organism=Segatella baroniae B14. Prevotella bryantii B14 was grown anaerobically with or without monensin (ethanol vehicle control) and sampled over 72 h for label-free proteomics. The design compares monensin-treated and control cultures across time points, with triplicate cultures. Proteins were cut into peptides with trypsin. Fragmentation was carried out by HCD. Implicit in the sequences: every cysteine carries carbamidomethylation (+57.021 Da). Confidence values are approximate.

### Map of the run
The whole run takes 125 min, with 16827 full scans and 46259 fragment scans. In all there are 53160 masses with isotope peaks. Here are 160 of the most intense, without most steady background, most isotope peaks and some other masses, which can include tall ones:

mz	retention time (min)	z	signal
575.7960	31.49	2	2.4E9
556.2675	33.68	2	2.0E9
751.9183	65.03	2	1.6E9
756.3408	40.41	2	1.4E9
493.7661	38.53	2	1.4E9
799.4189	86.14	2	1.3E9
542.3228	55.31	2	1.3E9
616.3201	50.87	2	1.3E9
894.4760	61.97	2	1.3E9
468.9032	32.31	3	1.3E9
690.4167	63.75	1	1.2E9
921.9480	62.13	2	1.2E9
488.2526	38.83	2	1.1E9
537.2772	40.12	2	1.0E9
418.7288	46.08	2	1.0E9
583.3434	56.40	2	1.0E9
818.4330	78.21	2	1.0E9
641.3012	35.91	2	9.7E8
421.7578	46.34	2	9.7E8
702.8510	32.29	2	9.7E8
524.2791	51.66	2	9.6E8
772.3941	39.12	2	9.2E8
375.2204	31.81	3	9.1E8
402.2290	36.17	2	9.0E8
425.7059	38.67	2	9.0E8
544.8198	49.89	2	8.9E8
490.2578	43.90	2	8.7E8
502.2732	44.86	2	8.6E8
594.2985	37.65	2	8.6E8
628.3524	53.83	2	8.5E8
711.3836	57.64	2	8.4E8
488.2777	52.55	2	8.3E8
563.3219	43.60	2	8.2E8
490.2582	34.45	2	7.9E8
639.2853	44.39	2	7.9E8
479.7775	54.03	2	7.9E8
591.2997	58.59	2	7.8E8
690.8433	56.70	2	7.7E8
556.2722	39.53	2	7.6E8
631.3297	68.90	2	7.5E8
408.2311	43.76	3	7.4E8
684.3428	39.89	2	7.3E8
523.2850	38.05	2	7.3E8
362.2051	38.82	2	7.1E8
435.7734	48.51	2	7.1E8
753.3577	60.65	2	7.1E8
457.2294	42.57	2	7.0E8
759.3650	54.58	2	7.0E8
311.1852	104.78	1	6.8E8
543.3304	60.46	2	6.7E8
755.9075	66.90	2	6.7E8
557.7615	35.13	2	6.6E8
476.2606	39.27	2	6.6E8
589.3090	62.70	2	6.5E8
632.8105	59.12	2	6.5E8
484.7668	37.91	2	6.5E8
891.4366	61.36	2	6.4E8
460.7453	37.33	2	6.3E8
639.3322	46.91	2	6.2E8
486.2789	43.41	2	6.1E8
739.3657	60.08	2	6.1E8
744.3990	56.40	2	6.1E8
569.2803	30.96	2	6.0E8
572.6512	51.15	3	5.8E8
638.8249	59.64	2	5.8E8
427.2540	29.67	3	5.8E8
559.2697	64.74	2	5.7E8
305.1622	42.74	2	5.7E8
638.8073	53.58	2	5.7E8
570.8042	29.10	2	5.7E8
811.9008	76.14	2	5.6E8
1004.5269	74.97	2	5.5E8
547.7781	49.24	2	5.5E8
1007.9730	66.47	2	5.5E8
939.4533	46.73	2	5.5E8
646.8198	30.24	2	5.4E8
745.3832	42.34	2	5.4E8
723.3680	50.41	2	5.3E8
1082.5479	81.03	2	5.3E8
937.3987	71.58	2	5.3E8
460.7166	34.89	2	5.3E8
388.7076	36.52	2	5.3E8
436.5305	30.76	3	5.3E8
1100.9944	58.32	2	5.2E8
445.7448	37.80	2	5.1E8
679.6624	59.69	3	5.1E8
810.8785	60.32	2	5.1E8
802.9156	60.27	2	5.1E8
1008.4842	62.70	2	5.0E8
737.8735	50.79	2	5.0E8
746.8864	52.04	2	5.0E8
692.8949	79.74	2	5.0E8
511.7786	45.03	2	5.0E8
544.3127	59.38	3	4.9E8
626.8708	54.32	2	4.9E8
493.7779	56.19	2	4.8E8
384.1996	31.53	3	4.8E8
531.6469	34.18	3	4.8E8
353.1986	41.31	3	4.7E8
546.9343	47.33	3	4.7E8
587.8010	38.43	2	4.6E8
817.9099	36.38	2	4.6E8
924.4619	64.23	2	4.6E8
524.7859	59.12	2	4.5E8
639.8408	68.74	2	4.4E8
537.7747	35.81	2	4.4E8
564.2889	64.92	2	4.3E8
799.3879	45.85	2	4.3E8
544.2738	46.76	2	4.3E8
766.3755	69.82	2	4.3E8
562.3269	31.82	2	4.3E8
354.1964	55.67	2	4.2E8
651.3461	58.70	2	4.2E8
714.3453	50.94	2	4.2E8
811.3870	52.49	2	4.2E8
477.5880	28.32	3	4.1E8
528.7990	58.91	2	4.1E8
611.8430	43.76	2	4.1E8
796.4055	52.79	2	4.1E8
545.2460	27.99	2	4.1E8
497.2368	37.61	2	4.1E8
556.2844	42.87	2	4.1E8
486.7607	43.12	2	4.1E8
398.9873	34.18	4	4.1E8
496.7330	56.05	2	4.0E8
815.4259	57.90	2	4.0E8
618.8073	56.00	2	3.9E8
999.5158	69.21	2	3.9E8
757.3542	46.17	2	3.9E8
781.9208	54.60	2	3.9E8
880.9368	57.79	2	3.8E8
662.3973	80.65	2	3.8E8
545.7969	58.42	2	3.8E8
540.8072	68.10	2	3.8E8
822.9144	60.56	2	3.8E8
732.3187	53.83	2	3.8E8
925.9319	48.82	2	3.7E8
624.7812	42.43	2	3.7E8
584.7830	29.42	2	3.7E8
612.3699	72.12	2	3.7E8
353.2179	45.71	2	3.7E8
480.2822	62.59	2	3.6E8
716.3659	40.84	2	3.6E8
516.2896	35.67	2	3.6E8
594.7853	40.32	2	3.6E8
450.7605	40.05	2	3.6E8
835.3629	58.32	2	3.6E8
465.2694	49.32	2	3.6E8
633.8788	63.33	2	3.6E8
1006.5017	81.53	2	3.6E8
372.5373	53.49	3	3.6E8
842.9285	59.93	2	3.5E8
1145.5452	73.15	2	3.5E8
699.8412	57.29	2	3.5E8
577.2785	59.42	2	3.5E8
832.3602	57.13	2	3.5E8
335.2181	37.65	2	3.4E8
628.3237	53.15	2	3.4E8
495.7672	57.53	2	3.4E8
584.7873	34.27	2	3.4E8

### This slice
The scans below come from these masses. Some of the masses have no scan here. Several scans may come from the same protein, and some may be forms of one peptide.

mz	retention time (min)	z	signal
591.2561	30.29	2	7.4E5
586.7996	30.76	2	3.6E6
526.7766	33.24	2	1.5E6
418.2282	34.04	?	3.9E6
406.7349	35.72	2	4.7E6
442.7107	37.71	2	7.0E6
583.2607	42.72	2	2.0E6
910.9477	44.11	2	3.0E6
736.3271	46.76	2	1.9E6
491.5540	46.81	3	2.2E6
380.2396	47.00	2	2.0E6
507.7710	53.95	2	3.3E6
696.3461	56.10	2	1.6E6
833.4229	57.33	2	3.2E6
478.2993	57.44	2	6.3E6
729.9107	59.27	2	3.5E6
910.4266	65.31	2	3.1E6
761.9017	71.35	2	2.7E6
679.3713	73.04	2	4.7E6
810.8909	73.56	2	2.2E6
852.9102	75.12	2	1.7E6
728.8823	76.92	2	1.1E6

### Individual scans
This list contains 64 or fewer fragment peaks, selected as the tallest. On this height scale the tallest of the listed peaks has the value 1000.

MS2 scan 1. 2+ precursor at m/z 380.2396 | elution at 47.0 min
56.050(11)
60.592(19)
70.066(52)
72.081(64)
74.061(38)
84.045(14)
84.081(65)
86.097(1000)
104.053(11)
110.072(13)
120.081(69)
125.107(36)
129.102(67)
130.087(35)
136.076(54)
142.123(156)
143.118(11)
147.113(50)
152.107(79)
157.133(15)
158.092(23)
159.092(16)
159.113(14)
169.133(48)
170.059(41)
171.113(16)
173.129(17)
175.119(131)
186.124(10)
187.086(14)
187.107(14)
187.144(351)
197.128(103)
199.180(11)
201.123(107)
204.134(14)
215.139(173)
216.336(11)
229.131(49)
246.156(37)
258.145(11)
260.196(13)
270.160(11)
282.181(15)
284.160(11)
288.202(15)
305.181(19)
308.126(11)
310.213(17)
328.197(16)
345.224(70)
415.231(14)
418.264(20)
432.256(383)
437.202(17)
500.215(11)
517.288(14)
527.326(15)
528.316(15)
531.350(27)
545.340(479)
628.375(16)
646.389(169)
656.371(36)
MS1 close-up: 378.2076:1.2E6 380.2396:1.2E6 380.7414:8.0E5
Candidate: LTLSVAR
Conf.: 99%
Lower-ranked matches: nothing close
What each peak is: 86.10: imm L/I; 545.34: y5; 432.26: y4; 187.14: a2; 215.14: b2; 646.39: y6; 175.12: y1; 201.12: internal LS; 197.13: b2-H2O; 345.22: y3; 72.08: imm V; 229.13: y2-NH3; 74.06: imm T; 246.16: y2; 158.09: y1-NH3; 173.13: internal LS-CO; 310.21: b3-H2O; 628.38: y6-H2O; 328.20: y3-NH3; 171.11: internal VA; 528.32: y5-NH3; 527.33: y5-H2O; 415.23: y4-NH3; 159.11: internal SV-CO; 187.11: internal SV; 143.12: internal VA-CO; 258.15: internal SVA

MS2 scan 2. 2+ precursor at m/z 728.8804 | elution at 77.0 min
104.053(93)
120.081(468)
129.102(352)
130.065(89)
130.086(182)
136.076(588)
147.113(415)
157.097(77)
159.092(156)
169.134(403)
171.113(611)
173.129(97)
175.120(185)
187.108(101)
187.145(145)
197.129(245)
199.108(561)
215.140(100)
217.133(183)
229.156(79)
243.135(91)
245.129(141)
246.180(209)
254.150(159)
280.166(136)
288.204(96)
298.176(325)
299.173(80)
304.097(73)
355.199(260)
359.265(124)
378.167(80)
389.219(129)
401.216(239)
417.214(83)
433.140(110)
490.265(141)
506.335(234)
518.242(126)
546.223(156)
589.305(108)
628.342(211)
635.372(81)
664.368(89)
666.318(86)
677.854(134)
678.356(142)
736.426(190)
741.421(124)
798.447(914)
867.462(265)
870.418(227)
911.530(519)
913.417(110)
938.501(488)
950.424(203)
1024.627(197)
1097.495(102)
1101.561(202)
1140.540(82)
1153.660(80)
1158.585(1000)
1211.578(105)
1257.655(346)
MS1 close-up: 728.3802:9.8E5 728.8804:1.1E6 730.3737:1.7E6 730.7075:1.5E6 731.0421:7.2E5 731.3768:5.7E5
Candidate: TPVGYAMTEFLVK with an M+1 precursor
Conf.: 99%
Lower-ranked matches: nothing close
What each peak is: 1158.59: y10; 171.11: a2; 136.08: imm Y; 199.11: b2; 938.50: y8; 120.08: imm F; 147.11: y1; 169.13: internal PV-CO; 129.10: y1-H2O; 1257.66: y11; 298.18: b3; 867.46: y7; 355.20: b4; 197.13: internal PV; 506.34: y4; 246.18: y2; 950.42: b9; 1101.56: y9; 736.43: y6; 130.09: y1-NH3; 254.15: internal PVG; 678.36: y12²⁺ M+1; 280.17: b3-H2O; 677.85: y12²⁺; 359.27: y3; 589.31: b6; 1097.50: b10; 104.05: imm M; 417.21: internal PVGY; 635.37: y5; 378.17: internal TEF; 229.16: y2-NH3; 157.10: internal VG

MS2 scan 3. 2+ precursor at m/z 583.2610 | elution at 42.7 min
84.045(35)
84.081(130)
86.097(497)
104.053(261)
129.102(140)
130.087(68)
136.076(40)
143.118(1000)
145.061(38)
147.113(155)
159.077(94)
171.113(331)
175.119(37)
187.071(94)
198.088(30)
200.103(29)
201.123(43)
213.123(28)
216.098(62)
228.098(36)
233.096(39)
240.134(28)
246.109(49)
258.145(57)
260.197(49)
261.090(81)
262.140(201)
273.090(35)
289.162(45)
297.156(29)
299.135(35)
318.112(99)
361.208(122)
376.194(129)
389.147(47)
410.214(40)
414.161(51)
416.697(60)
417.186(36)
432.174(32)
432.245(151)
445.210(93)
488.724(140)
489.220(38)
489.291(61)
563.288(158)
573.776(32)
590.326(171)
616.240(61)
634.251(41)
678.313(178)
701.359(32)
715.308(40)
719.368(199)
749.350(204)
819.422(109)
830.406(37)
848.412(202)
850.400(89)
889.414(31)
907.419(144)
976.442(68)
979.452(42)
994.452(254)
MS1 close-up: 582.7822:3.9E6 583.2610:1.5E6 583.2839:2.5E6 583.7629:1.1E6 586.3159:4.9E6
Candidate: DAMEETISGGR
Conf.: 99%
Lower-ranked matches: nothing close
What each peak is: 86.10: imm L/I; 104.05: imm M; 848.41: y8; 719.37: y7; 590.33: y6; 376.19: y4; 318.11: b3; 187.07: b2; 159.08: a2; 258.15: internal ISG; 289.16: y3; 979.45: y9; 830.41: y8-H2O; 175.12: y1; 84.05: imm E-H2O; 701.36: y7-H2O; 240.13: internal ISG-H2O

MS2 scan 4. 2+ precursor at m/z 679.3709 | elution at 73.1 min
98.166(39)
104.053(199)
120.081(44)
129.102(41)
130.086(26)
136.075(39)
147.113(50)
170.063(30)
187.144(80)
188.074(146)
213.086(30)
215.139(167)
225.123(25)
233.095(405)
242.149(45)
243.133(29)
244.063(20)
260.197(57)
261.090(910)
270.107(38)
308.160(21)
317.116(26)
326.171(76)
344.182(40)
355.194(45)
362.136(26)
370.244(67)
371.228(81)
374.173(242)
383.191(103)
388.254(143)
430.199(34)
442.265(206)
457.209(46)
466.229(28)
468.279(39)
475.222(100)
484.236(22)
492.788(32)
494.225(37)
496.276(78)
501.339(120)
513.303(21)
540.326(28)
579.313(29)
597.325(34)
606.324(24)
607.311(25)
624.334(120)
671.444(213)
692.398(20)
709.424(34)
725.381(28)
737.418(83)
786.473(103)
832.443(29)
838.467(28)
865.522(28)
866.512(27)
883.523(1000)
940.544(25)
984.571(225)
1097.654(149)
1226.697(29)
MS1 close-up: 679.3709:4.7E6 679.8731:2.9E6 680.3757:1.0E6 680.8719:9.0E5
Candidate: MELTPDGLIQLK
Conf.: 99%
Lower-ranked matches: nothing close
What each peak is: 883.52: y8; 261.09: b2; 233.10: a2; 374.17: b3; 984.57: y9; 671.44: y6; 442.27: y8²⁺; 104.05: imm M; 215.14: internal LT; 1097.65: y10; 388.25: y3; 501.34: y4; 624.33: internal PDGLIQ; 786.47: y7; 383.19: internal PDGL; 475.22: b4; 371.23: y3-NH3; 187.14: internal LT-CO; 496.28: internal PDGLI; 326.17: internal ELT-H2O; 370.24: y3-H2O; 260.20: y2; 147.11: y1; 457.21: b4-H2O; 242.15: internal IQ; 129.10: y1-H2O; 344.18: internal ELT; 270.11: internal PDG; 492.79: y9²⁺; 213.09: internal PD; 1226.70: y11; 243.13: internal EL; 540.33: y10-H2O²⁺; 130.09: y1-NH3; 225.12: internal EL-H2O

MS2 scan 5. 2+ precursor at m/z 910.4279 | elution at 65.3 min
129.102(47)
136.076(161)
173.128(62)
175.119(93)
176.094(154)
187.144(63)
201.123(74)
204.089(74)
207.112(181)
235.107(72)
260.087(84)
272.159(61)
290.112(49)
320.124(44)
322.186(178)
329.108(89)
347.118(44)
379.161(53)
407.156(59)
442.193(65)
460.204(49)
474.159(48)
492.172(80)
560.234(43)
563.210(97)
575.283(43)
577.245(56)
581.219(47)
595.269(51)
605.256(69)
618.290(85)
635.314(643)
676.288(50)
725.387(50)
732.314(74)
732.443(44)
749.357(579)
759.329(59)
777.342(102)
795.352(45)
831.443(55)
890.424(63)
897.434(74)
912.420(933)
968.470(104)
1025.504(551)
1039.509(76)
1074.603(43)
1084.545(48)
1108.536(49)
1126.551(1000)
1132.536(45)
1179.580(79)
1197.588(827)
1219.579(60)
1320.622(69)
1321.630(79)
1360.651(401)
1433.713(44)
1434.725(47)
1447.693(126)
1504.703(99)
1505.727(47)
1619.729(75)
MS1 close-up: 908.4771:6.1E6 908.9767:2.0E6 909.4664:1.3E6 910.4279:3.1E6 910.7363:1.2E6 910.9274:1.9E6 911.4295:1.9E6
Candidate: LSDGSYATLYNPSEFR
Conf.: 99%
Lower-ranked matches: nothing close
What each peak is: 1126.55: y9; 912.42: y7; 1197.59: y10; 635.31: y5; 749.36: y6; 1025.50: y8; 1360.65: y11; 207.11: internal YA-CO; 322.19: y2; 136.08: imm Y; 1447.69: y12; 777.34: b8-H2O; 1504.70: y13; 175.12: y1; 618.29: y5-NH3; 260.09: internal SDG; 1179.58: y10-H2O; 1619.73: y14; 201.12: b2; 235.11: internal YA; 605.26: b6-H2O; 442.19: b5-H2O; 890.42: b9-H2O; 173.13: a2; 379.16: internal GSYA; 676.29: b7-H2O; 1108.54: y9-H2O; 460.20: b5; 795.35: b8; 347.12: internal SDGS

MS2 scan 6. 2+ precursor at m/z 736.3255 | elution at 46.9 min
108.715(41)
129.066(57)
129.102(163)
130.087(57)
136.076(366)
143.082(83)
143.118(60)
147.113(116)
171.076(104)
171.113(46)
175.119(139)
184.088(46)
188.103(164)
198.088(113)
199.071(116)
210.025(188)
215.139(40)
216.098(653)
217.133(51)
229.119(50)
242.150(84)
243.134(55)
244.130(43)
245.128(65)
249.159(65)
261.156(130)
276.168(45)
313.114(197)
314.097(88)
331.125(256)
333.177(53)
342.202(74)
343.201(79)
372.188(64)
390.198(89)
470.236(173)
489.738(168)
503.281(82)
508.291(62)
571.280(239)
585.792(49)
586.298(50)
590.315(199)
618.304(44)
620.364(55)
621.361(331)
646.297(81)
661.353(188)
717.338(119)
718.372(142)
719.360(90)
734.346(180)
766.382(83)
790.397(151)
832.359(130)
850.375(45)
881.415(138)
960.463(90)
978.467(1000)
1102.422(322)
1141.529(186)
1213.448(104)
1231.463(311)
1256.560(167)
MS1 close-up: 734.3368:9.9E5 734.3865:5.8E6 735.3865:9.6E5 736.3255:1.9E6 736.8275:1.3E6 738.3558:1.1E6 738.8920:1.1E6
Candidate: NTDYPFYTHADK
Conf.: 99%
Lower-ranked matches: nothing close
What each peak is: 978.47: y8; 216.10: b2; 136.08: imm Y; 331.13: b3; 571.28: y5; 313.11: b3-H2O; 1141.53: y9; 734.35: y6; 470.24: y4; 489.74: y8²⁺; 1256.56: y10; 188.10: a2; 129.10: y1-H2O; 881.42: y7; 717.34: internal PFYTHA; 147.11: y1; 199.07: b2-NH3; 198.09: b2-H2O; 960.46: y8-H2O; 314.10: b3-NH3; 646.30: internal PFYTH; 245.13: internal PF; 130.09: y1-NH3; 333.18: y3; 217.13: internal PF-CO; 244.13: y2-H2O

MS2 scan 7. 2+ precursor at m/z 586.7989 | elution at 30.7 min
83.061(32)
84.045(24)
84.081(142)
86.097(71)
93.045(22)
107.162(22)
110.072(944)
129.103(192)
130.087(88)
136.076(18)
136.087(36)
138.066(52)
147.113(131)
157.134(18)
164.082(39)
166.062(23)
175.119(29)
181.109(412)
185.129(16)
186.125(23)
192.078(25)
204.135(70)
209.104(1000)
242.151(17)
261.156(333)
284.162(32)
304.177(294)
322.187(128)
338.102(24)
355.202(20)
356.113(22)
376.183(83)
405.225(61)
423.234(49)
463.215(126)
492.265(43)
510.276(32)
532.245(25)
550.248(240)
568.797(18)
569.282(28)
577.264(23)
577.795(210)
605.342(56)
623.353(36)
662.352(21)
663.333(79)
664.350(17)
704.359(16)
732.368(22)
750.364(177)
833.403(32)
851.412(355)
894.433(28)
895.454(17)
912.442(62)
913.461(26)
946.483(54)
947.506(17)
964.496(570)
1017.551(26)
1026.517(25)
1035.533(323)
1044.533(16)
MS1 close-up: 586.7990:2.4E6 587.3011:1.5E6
Candidate: HALTSISSDGGK
Conf.: 99%
Lower-ranked matches: nothing close
What each peak is: 209.10: b2; 110.07: imm H; 964.50: y10; 181.11: a2; 851.41: y9; 261.16: y3; 1035.53: y11; 304.18: b3-H2O; 550.25: y6; 577.80: p-H2O²⁺; 129.10: y1-H2O; 750.36: y8; 84.08: imm K-NH3; 147.11: y1; 322.19: b3; 463.22: y5; 130.09: y1-NH3; 376.18: y4; 663.33: y7; 86.10: imm L/I; 204.14: y2; 912.44: b9; 405.23: b4-H2O; 605.34: b6-H2O; 946.48: y10-H2O; 423.23: b4; 623.35: b6; 833.40: y9-H2O; 894.43: b9-H2O; 186.13: y2-H2O; 157.13: internal AL-CO; 185.13: internal AL

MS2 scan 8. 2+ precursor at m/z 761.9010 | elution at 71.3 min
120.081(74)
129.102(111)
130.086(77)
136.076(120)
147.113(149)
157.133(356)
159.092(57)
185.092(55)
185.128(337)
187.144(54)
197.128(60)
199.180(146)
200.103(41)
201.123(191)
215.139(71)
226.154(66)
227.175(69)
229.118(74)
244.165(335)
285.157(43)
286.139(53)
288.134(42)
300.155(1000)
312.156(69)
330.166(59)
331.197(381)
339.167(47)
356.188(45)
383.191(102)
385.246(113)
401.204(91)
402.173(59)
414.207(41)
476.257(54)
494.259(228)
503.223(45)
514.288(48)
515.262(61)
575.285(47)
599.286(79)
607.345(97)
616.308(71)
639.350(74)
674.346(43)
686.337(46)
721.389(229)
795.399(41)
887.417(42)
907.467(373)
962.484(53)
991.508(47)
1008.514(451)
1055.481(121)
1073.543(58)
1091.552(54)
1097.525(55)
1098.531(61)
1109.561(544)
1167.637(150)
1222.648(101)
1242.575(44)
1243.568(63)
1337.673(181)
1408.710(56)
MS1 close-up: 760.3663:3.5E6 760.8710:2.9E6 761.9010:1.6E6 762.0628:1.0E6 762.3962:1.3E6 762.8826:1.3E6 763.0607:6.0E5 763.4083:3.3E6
Candidate: LADLTTWNIYSPK with an M+1 precursor
Conf.: 99%
Lower-ranked matches: nothing close
What each peak is: 300.16: b3; 1109.56: y9; 1008.51: y8; 331.20: y3; 907.47: y7; 157.13: a2; 185.13: b2; 244.17: y2; 721.39: y6; 494.26: y4; 201.12: internal DL-CO; 1337.67: y11; 147.11: y1; 136.08: imm Y; 129.10: y1-H2O; 1222.65: y10; 607.35: y5; 401.20: internal ADLT; 130.09: y1-NH3; 229.12: internal DL; 215.14: internal LT; 312.16: internal DLT-H2O; 226.15: y2-H2O; 515.26: internal TWNI; 197.13: internal LT-H2O; 330.17: internal DLT; 159.09: imm W; 1408.71: y12; 185.09: internal SP; 187.14: internal LT-CO; 1091.55: y9-H2O; 514.29: b5; 503.22: internal TTWN; 288.13: internal TW

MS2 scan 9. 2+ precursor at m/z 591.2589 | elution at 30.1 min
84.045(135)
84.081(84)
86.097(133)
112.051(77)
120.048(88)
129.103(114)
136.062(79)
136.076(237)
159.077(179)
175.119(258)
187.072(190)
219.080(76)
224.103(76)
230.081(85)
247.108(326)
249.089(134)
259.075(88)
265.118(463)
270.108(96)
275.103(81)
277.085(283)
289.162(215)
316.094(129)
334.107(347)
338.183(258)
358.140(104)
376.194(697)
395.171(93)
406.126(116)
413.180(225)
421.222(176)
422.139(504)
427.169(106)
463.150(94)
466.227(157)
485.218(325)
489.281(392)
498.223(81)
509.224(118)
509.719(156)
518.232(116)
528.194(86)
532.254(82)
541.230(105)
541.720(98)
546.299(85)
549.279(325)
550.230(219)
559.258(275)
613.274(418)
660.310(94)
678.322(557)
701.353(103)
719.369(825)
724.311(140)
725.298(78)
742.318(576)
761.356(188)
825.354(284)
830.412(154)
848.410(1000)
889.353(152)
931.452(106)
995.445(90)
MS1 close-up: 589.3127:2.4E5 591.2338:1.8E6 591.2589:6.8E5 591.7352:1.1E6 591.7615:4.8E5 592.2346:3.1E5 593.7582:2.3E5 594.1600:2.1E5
Relative to scan 3, this peptide measures about 16.00 Da heavier. Shared peaks include that scan's b2, y1, y3, y4, y7 and y8. Moved by the same mass: that scan's b3 to 334.11, y9 to 995.45.
Candidate: DAM[Oxidation]EETISGGR
Conf.: 99%
Lower-ranked matches: nothing close
What each peak is: 848.41: y8; 719.37: y7; 376.19: y4; 489.28: y5; 334.11: b3; 559.26: p-CH4SO²⁺; 175.12: y1; 289.16: y3; 187.07: b2; 159.08: a2; 466.23: y9-CH4SO²⁺; 84.05: imm E-H2O; 86.10: imm L/I; 316.09: b3-H2O; 406.13: internal M[Oxidation]EE; 931.45: y9-CH4SO; 701.35: y7-H2O; 270.11: b3-CH4SO; 463.15: b4; 995.45: y9; 528.19: b5-CH4SO; 498.22: y9²⁺
Probable co-eluting peptide: EYM[Oxidation]EQM[Oxidation]YR (2+, m/z 591.23): 338.18: y2; 485.22: y3; 613.27: y4; 742.32: y5; 889.35: y6

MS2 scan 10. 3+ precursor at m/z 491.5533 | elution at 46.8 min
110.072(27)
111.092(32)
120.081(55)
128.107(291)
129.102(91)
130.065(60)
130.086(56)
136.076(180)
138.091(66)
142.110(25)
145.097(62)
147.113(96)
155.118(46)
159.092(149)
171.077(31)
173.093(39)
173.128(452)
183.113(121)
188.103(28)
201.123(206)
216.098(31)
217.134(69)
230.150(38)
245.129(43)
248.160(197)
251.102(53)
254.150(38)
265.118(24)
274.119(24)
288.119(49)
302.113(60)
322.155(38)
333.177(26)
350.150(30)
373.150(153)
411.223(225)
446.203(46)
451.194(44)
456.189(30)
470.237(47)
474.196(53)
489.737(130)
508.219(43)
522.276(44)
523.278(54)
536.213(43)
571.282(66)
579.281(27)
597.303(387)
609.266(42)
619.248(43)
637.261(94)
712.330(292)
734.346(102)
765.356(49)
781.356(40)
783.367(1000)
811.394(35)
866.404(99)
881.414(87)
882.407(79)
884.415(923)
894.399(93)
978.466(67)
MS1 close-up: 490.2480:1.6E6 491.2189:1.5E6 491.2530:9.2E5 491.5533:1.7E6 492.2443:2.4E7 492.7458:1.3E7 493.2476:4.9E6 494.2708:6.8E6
Candidate: NTDYPFYTHADK with an M+1 precursor
Conf.: 90%
Lower-ranked matches: nothing close
What each peak is: 136.08: imm Y; 489.74: y8²⁺; 734.35: y6; 147.11: y1; 129.10: y1-H2O; 881.41: y7; 978.47: y8; 571.28: y5; 130.09: y1-NH3; 120.08: imm F; 470.24: y4; 216.10: b2; 188.10: a2; 110.07: imm H; 333.18: y3

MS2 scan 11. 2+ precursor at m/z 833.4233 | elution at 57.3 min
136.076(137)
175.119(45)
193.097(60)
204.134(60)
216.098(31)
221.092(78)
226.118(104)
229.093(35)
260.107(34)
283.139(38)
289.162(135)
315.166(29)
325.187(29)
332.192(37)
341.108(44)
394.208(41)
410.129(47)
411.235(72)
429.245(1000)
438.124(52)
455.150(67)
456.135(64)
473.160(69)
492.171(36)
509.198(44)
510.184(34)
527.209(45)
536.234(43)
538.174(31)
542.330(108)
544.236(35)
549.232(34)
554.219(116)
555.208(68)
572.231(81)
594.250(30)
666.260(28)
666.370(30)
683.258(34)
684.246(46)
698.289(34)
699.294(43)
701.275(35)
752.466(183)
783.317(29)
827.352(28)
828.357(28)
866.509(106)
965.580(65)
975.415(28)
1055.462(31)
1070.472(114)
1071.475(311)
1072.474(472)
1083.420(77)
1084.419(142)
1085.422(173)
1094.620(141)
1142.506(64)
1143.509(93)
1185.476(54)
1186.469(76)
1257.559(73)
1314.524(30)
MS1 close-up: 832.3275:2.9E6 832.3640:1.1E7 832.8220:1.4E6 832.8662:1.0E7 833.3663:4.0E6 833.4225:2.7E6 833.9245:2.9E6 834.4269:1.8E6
Candidate: EDNNVEVNPLLPQGK
Conf.: 99%
Lower-ranked matches: nothing close
What each peak is: 429.25: y4; 752.47: y7; 1094.62: y10; 554.22: b5-H2O; 542.33: y5; 866.51: y8; 226.12: internal PQ; 572.23: b5; 411.24: y4-H2O; 473.16: b4; 555.21: b5-NH3; 455.15: b4-H2O; 965.58: y9; 456.14: b4-NH3; 204.13: y2; 684.25: b6-NH3; 341.11: b3-H2O; 283.14: internal PQG; 332.19: y3; 229.09: internal NN; 701.28: b6; 544.24: a5; 683.26: b6-H2O; 783.32: b7-NH3; 315.17: y3-NH3; 325.19: internal NPL

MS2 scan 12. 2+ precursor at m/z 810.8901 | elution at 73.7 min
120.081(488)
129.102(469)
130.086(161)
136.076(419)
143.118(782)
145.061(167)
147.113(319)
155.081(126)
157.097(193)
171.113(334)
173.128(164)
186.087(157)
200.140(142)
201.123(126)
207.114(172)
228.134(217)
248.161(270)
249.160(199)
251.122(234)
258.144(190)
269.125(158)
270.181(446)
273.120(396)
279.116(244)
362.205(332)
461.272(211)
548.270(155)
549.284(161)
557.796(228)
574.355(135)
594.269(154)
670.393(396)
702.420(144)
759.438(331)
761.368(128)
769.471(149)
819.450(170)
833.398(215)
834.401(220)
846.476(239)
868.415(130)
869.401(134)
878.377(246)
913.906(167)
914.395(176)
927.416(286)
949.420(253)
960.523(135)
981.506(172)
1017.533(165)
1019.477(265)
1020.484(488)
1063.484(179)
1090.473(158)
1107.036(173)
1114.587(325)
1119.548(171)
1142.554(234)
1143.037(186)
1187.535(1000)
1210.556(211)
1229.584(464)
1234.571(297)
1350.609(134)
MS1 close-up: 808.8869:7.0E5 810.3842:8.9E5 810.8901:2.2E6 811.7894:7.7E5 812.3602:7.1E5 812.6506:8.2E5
Candidate: GVLYPYNMMTFQR with an M+1 precursor
Conf.: 75%
Lower-ranked matches: something unlisted 25%
What each peak is: 1187.54: y9; 120.08: imm F; 129.10: a2; 270.18: b3; 136.08: imm Y; 927.42: y7; 157.10: b2; 1090.47: y8; 594.27: y9²⁺; 1350.61: y10

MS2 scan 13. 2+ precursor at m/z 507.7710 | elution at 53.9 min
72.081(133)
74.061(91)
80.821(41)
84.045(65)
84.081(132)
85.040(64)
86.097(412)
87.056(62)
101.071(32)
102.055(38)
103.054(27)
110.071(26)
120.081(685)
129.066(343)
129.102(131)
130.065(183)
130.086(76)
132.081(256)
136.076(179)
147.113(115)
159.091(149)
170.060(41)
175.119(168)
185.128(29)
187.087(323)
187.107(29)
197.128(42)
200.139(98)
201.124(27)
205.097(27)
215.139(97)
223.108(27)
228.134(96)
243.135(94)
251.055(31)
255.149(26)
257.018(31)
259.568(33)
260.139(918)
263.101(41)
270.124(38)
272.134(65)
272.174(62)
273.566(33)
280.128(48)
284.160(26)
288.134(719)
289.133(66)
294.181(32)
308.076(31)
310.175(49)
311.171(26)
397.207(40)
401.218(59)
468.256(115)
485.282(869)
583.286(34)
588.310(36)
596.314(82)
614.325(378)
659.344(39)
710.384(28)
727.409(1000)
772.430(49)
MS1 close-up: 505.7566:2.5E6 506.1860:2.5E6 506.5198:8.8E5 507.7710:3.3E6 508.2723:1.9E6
Candidate: TWLEPVNR
Conf.: 99%
Lower-ranked matches: nothing close
What each peak is: 727.41: y6; 260.14: a2; 485.28: y4; 288.13: b2; 86.10: imm L/I; 614.33: y5; 175.12: y1; 159.09: imm W; 72.08: imm V; 468.26: y4-NH3; 215.14: internal LE-CO; 243.14: internal LE; 74.06: a1; 596.31: y5-H2O; 84.05: imm E-H2O; 272.13: y2-NH3; 87.06: imm N; 401.22: b3; 197.13: internal PV; 102.06: imm E; 270.12: b2-H2O; 710.38: y6-NH3; 311.17: internal PVN

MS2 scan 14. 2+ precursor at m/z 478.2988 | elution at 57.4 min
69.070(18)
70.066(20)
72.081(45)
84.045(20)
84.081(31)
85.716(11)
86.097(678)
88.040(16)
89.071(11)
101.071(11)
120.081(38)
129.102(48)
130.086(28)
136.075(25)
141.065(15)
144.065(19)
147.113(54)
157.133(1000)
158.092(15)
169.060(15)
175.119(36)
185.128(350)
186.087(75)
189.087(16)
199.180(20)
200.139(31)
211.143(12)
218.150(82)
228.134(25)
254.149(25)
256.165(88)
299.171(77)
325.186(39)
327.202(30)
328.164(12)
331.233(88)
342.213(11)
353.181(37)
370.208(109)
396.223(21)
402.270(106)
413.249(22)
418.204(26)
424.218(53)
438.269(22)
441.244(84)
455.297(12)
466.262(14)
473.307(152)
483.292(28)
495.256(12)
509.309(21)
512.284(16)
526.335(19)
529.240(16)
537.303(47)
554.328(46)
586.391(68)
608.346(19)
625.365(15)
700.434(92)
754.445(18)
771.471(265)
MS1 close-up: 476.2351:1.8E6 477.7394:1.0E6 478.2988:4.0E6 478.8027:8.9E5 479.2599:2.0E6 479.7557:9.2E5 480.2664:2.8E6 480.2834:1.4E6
Candidate: AIANIAALAK
Conf.: 99%
Lower-ranked matches: nothing close
What each peak is: 157.13: a2; 86.10: imm L/I; 185.13: b2; 771.47: y8; 473.31: y5; 370.21: b4; 402.27: y4; 700.43: y7; 256.17: b3; 331.23: y3; 218.15: y2; 299.17: internal IAN; 186.09: internal AN; 586.39: y6; 147.11: y1; 129.10: y1-H2O; 537.30: b6-NH3; 554.33: b6; 353.18: b4-NH3; 84.08: imm K-NH3; 200.14: y2-H2O; 327.20: internal AALA; 483.29: b5; 130.09: y1-NH3; 228.13: internal NI; 526.34: a6; 754.45: y8-NH3; 158.09: internal AN-CO; 625.37: b7; 466.26: b5-NH3; 455.30: a5; 342.21: a4

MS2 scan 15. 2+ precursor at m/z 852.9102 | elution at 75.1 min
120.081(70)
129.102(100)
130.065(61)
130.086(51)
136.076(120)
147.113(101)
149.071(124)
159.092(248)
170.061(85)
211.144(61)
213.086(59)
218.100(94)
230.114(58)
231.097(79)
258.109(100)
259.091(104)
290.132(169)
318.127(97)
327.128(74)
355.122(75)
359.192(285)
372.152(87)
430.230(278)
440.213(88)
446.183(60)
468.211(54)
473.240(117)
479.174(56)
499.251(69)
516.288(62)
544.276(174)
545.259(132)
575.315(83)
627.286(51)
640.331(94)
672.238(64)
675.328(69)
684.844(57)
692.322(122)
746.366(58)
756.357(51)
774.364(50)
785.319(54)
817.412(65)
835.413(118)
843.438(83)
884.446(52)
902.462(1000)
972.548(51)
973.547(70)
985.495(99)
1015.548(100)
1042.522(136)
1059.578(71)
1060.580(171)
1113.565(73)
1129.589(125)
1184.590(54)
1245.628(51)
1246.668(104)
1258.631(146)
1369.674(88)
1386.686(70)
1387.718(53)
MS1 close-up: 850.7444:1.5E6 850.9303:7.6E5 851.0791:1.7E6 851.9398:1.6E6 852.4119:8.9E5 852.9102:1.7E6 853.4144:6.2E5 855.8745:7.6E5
Candidate: WMQENIPLFDAPDK with an M+1 precursor
Conf.: 99%
Lower-ranked matches: nothing close
What each peak is: 902.46: y8; 359.19: y3; 430.23: y4; 159.09: imm W; 544.28: internal PLFDA; 290.13: a2; 1258.63: y11; 545.26: y5; 1129.59: y10; 692.32: y6; 473.24: internal PLFD; 147.11: y1; 129.10: y1-H2O; 1015.55: y9; 258.11: internal QE; 318.13: b2; 1369.67: y12-NH3; 372.15: internal QEN; 120.08: imm F; 1386.69: y12; 211.14: internal IP; 446.18: b3; 213.09: internal PD; 230.11: internal QE-CO; 684.84: y12-H2O²⁺; 884.45: y8-H2O; 130.09: y1-NH3

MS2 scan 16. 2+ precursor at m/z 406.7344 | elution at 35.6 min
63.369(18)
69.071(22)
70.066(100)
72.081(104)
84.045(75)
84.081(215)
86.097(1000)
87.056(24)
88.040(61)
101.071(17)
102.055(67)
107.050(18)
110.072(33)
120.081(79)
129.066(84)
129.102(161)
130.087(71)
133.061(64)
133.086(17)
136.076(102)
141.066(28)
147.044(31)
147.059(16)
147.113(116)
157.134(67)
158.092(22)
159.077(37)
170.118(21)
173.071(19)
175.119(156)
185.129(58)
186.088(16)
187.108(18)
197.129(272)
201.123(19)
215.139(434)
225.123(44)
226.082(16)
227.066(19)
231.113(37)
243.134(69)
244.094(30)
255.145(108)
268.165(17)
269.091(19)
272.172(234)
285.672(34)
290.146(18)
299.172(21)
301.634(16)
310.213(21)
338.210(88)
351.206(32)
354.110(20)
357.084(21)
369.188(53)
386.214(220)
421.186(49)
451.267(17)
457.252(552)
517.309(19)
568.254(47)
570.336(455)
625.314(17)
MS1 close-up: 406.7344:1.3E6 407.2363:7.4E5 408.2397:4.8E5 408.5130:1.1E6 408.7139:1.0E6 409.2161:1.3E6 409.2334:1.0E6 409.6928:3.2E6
Candidate: EILANPR
Conf.: 99%
Lower-ranked matches: nothing close
What each peak is: 86.10: imm L/I; 457.25: y4; 570.34: y5; 215.14: a2; 272.17: y2; 386.21: y3; 175.12: y1; 255.15: y2-NH3; 70.07: imm P; 338.21: b3-H2O; 84.05: imm E-H2O; 243.13: b2; 102.06: a1; 157.13: internal LA-CO; 185.13: internal LA; 369.19: y3-NH3; 225.12: b2-H2O; 285.67: y5²⁺; 87.06: imm N; 158.09: y1-NH3; 299.17: internal LAN; 186.09: internal AN

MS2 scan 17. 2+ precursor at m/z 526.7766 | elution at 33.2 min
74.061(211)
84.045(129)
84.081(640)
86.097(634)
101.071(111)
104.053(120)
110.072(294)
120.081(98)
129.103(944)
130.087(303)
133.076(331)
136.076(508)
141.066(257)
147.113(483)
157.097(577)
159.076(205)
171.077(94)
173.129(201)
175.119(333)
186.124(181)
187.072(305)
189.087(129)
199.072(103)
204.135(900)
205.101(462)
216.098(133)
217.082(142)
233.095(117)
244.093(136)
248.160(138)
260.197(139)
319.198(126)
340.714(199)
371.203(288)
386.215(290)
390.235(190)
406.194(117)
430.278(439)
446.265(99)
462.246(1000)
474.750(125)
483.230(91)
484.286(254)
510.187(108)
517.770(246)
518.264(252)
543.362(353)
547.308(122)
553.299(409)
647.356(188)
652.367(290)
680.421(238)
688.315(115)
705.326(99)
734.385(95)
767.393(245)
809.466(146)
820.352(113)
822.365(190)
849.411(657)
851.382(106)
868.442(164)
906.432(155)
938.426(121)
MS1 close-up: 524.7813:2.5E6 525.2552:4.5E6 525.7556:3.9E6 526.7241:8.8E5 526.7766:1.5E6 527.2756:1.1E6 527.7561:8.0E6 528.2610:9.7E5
Candidate: RVDLYSDGK
Conf.: 90%
Lower-ranked matches: nothing close
What each peak is: 129.10: y1-H2O; 204.14: y2; 849.41: b7; 84.08: imm K-NH3; 86.10: imm L/I; 136.08: imm Y; 147.11: y1; 130.09: y1-NH3; 371.20: b3; 484.29: b4; 518.26: p-NH3²⁺; 517.77: p-H2O²⁺; 647.36: b5; 186.12: y2-H2O; 906.43: b8; 406.19: y4; 734.39: b6
Probable co-eluting peptide: ADTDVYAATK (2+, m/z 527.76): 187.07: b2; 248.16: y2; 319.20: y3; 390.24: y4; 553.30: y5; 652.37: y6; 767.39: y7; 868.44: y8

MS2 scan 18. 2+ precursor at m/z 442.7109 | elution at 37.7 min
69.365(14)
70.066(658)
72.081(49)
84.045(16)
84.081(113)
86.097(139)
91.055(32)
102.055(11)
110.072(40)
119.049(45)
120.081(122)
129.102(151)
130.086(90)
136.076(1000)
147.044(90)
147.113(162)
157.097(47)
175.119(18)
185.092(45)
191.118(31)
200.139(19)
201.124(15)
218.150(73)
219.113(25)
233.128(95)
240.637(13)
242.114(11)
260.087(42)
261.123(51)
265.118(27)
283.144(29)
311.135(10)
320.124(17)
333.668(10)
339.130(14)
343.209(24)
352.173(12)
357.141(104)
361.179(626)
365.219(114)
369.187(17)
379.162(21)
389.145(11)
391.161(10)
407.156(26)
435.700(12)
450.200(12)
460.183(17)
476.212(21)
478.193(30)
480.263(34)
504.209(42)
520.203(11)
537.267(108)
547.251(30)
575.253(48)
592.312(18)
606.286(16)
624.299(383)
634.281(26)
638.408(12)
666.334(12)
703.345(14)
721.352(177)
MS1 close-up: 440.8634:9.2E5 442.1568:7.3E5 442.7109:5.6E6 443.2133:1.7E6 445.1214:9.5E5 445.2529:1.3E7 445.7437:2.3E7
Candidate: YPSGDFAK
Conf.: 99%
Lower-ranked matches: nothing close
What each peak is: 136.08: imm Y; 70.07: imm P; 361.18: y7²⁺; 624.30: y6; 721.35: y7; 147.11: y1; 129.10: y1-H2O; 120.08: imm F; 365.22: y3; 84.08: imm K-NH3; 537.27: y5; 357.14: internal PSGD; 233.13: a2; 130.09: y1-NH3; 218.15: y2; 261.12: b2; 157.10: internal PS-CO; 185.09: internal PS; 504.21: internal PSGDF; 260.09: internal SGD; 191.12: internal FA-CO; 407.16: internal SGDF; 219.11: internal FA; 200.14: y2-H2O; 320.12: internal GDF; 606.29: y6-H2O; 201.12: y2-NH3; 703.35: y7-H2O; 352.17: y7-H2O²⁺; 242.11: internal PSG; 520.20: b5; 391.16: internal GDFA

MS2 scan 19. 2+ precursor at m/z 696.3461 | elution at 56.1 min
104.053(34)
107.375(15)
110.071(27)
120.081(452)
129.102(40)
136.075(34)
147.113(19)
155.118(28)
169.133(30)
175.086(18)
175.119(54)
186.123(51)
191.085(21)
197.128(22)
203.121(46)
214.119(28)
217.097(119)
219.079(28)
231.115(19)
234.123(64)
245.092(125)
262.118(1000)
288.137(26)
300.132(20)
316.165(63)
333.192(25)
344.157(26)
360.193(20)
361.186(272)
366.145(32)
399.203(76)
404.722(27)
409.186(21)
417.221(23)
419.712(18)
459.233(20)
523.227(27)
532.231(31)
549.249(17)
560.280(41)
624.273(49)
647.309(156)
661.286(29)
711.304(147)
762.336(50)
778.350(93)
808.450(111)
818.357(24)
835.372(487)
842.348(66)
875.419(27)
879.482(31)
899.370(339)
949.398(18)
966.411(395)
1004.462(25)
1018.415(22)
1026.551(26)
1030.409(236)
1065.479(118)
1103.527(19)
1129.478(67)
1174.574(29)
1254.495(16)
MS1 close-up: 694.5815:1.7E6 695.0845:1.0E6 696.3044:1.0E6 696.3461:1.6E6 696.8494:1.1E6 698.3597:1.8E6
Candidate: SMFFAPAHTINR
Conf.: 98%
Lower-ranked matches: nothing close
What each peak is: 120.08: imm F; 808.45: y7; 175.12: y1; 104.05: imm M; 366.15: b3; 879.48: y8; 219.08: b2; 110.07: imm H; 404.72: y7²⁺; 1026.55: y9; 191.09: a2; 1103.53: b10
Probable co-eluting peptide: FNVMGMSTNSM[Oxidation]R (2+, m/z 695.80): 262.12: b2; 361.19: b3; 409.19: y3; 523.23: y4; 549.25: b5; 624.27: y5; 711.30: y6; 842.35: y7; 899.37: y8; 1030.41: y9; 1129.48: y10

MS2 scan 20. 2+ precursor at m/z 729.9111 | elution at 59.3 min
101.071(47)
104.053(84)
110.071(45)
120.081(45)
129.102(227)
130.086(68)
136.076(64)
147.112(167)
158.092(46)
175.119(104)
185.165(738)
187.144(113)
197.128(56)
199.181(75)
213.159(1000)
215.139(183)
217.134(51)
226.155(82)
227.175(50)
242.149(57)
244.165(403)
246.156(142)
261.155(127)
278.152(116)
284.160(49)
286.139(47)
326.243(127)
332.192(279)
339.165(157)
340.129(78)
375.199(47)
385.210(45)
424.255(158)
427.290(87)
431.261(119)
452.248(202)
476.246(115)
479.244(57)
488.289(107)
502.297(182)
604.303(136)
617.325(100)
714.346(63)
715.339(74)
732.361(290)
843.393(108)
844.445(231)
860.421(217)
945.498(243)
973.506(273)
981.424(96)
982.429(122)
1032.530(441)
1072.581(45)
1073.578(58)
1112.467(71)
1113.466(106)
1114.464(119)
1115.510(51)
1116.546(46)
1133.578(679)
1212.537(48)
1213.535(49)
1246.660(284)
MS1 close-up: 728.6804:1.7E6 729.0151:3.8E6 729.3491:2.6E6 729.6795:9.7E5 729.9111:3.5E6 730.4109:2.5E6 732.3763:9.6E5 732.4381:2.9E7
Candidate: VLITSTLNDAVANK
Conf.: 99%
Lower-ranked matches: nothing close
What each peak is: 213.16: b2; 185.17: a2; 1133.58: y11; 1032.53: y10; 1246.66: y12; 332.19: y3; 945.50: y9; 844.45: y8; 129.10: y1-H2O; 215.14: internal IT; 502.30: y5; 147.11: y1; 326.24: b3; 261.16: y2; 431.26: y4; 187.14: internal IT-CO; 617.33: y6; 427.29: b4; 199.18: internal LI-CO; 130.09: y1-NH3; 714.35: y7-NH3; 242.15: internal AVA; 197.13: internal IT-H2O; 227.18: internal LI; 286.14: internal DAV; 1116.55: y11-NH3

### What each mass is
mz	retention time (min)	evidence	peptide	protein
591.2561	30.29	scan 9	DAM[Oxidation]EETISGGR	Six-hairpin glycosidase (D8DV30)
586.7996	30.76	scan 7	HALTSISSDGGK	Six-hairpin glycosidase (D8DV30)
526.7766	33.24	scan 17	RVDLYSDGK	Six-hairpin glycosidase (D8DV30)
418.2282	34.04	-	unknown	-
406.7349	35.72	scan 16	EILANPR	Six-hairpin glycosidase (D8DV30)
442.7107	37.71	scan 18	YPSGDFAK	Six-hairpin glycosidase (D8DV30)
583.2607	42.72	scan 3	DAMEETISGGR	Six-hairpin glycosidase (D8DV30)
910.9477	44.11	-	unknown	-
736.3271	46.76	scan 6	NTDYPFYTHADK	Six-hairpin glycosidase (D8DV30)
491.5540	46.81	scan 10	NTDYPFYTHADK with an M+1 precursor	Six-hairpin glycosidase (D8DV30)
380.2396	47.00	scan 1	LTLSVAR	Six-hairpin glycosidase (D8DV30)
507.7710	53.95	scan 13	TWLEPVNR	Six-hairpin glycosidase (D8DV30)
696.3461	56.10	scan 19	SMFFAPAHTINR	Six-hairpin glycosidase (D8DV30)
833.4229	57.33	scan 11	EDNNVEVNPLLPQGK	Six-hairpin glycosidase (D8DV30)
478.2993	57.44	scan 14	AIANIAALAK	Six-hairpin glycosidase (D8DV30)
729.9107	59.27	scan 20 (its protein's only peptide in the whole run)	VLITSTLNDAVANK	Putative beta-galactosidase (D8DVA2) (rests on one peptide)
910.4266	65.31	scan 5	LSDGSYATLYNPSEFR	Six-hairpin glycosidase (D8DV30)
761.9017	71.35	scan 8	LADLTTWNIYSPK with an M+1 precursor	Six-hairpin glycosidase (D8DV30)
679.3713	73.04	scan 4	MELTPDGLIQLK	Six-hairpin glycosidase (D8DV30)
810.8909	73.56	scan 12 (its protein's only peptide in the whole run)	GVLYPYNMMTFQR with an M+1 precursor (uncertain)	Putative beta-galactosidase (D8DVA2), if the peptide is right (rests on one peptide)
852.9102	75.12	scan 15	WMQENIPLFDAPDK with an M+1 precursor	Six-hairpin glycosidase (D8DV30)
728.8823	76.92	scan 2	TPVGYAMTEFLVK with an M+1 precursor	Six-hairpin glycosidase (D8DV30)

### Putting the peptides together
- Scans 1, 2, 3, 4, 5, 6, 7, 8, 9, 10, 11, 13, 14, 15, 16, 17, 18 and 19: 16 peptides of Six-hairpin glycosidase (PBR_1230, D8DV30, Segatella baroniae). These scans cover residues 66-77, 85-91, 132-151, 167-182, 276-288, 353-364, 385-391, 393-401, 406-417, 504-517, 537-549, 657-667, 686-695, 730-737 and 891-905 of its 960 residues.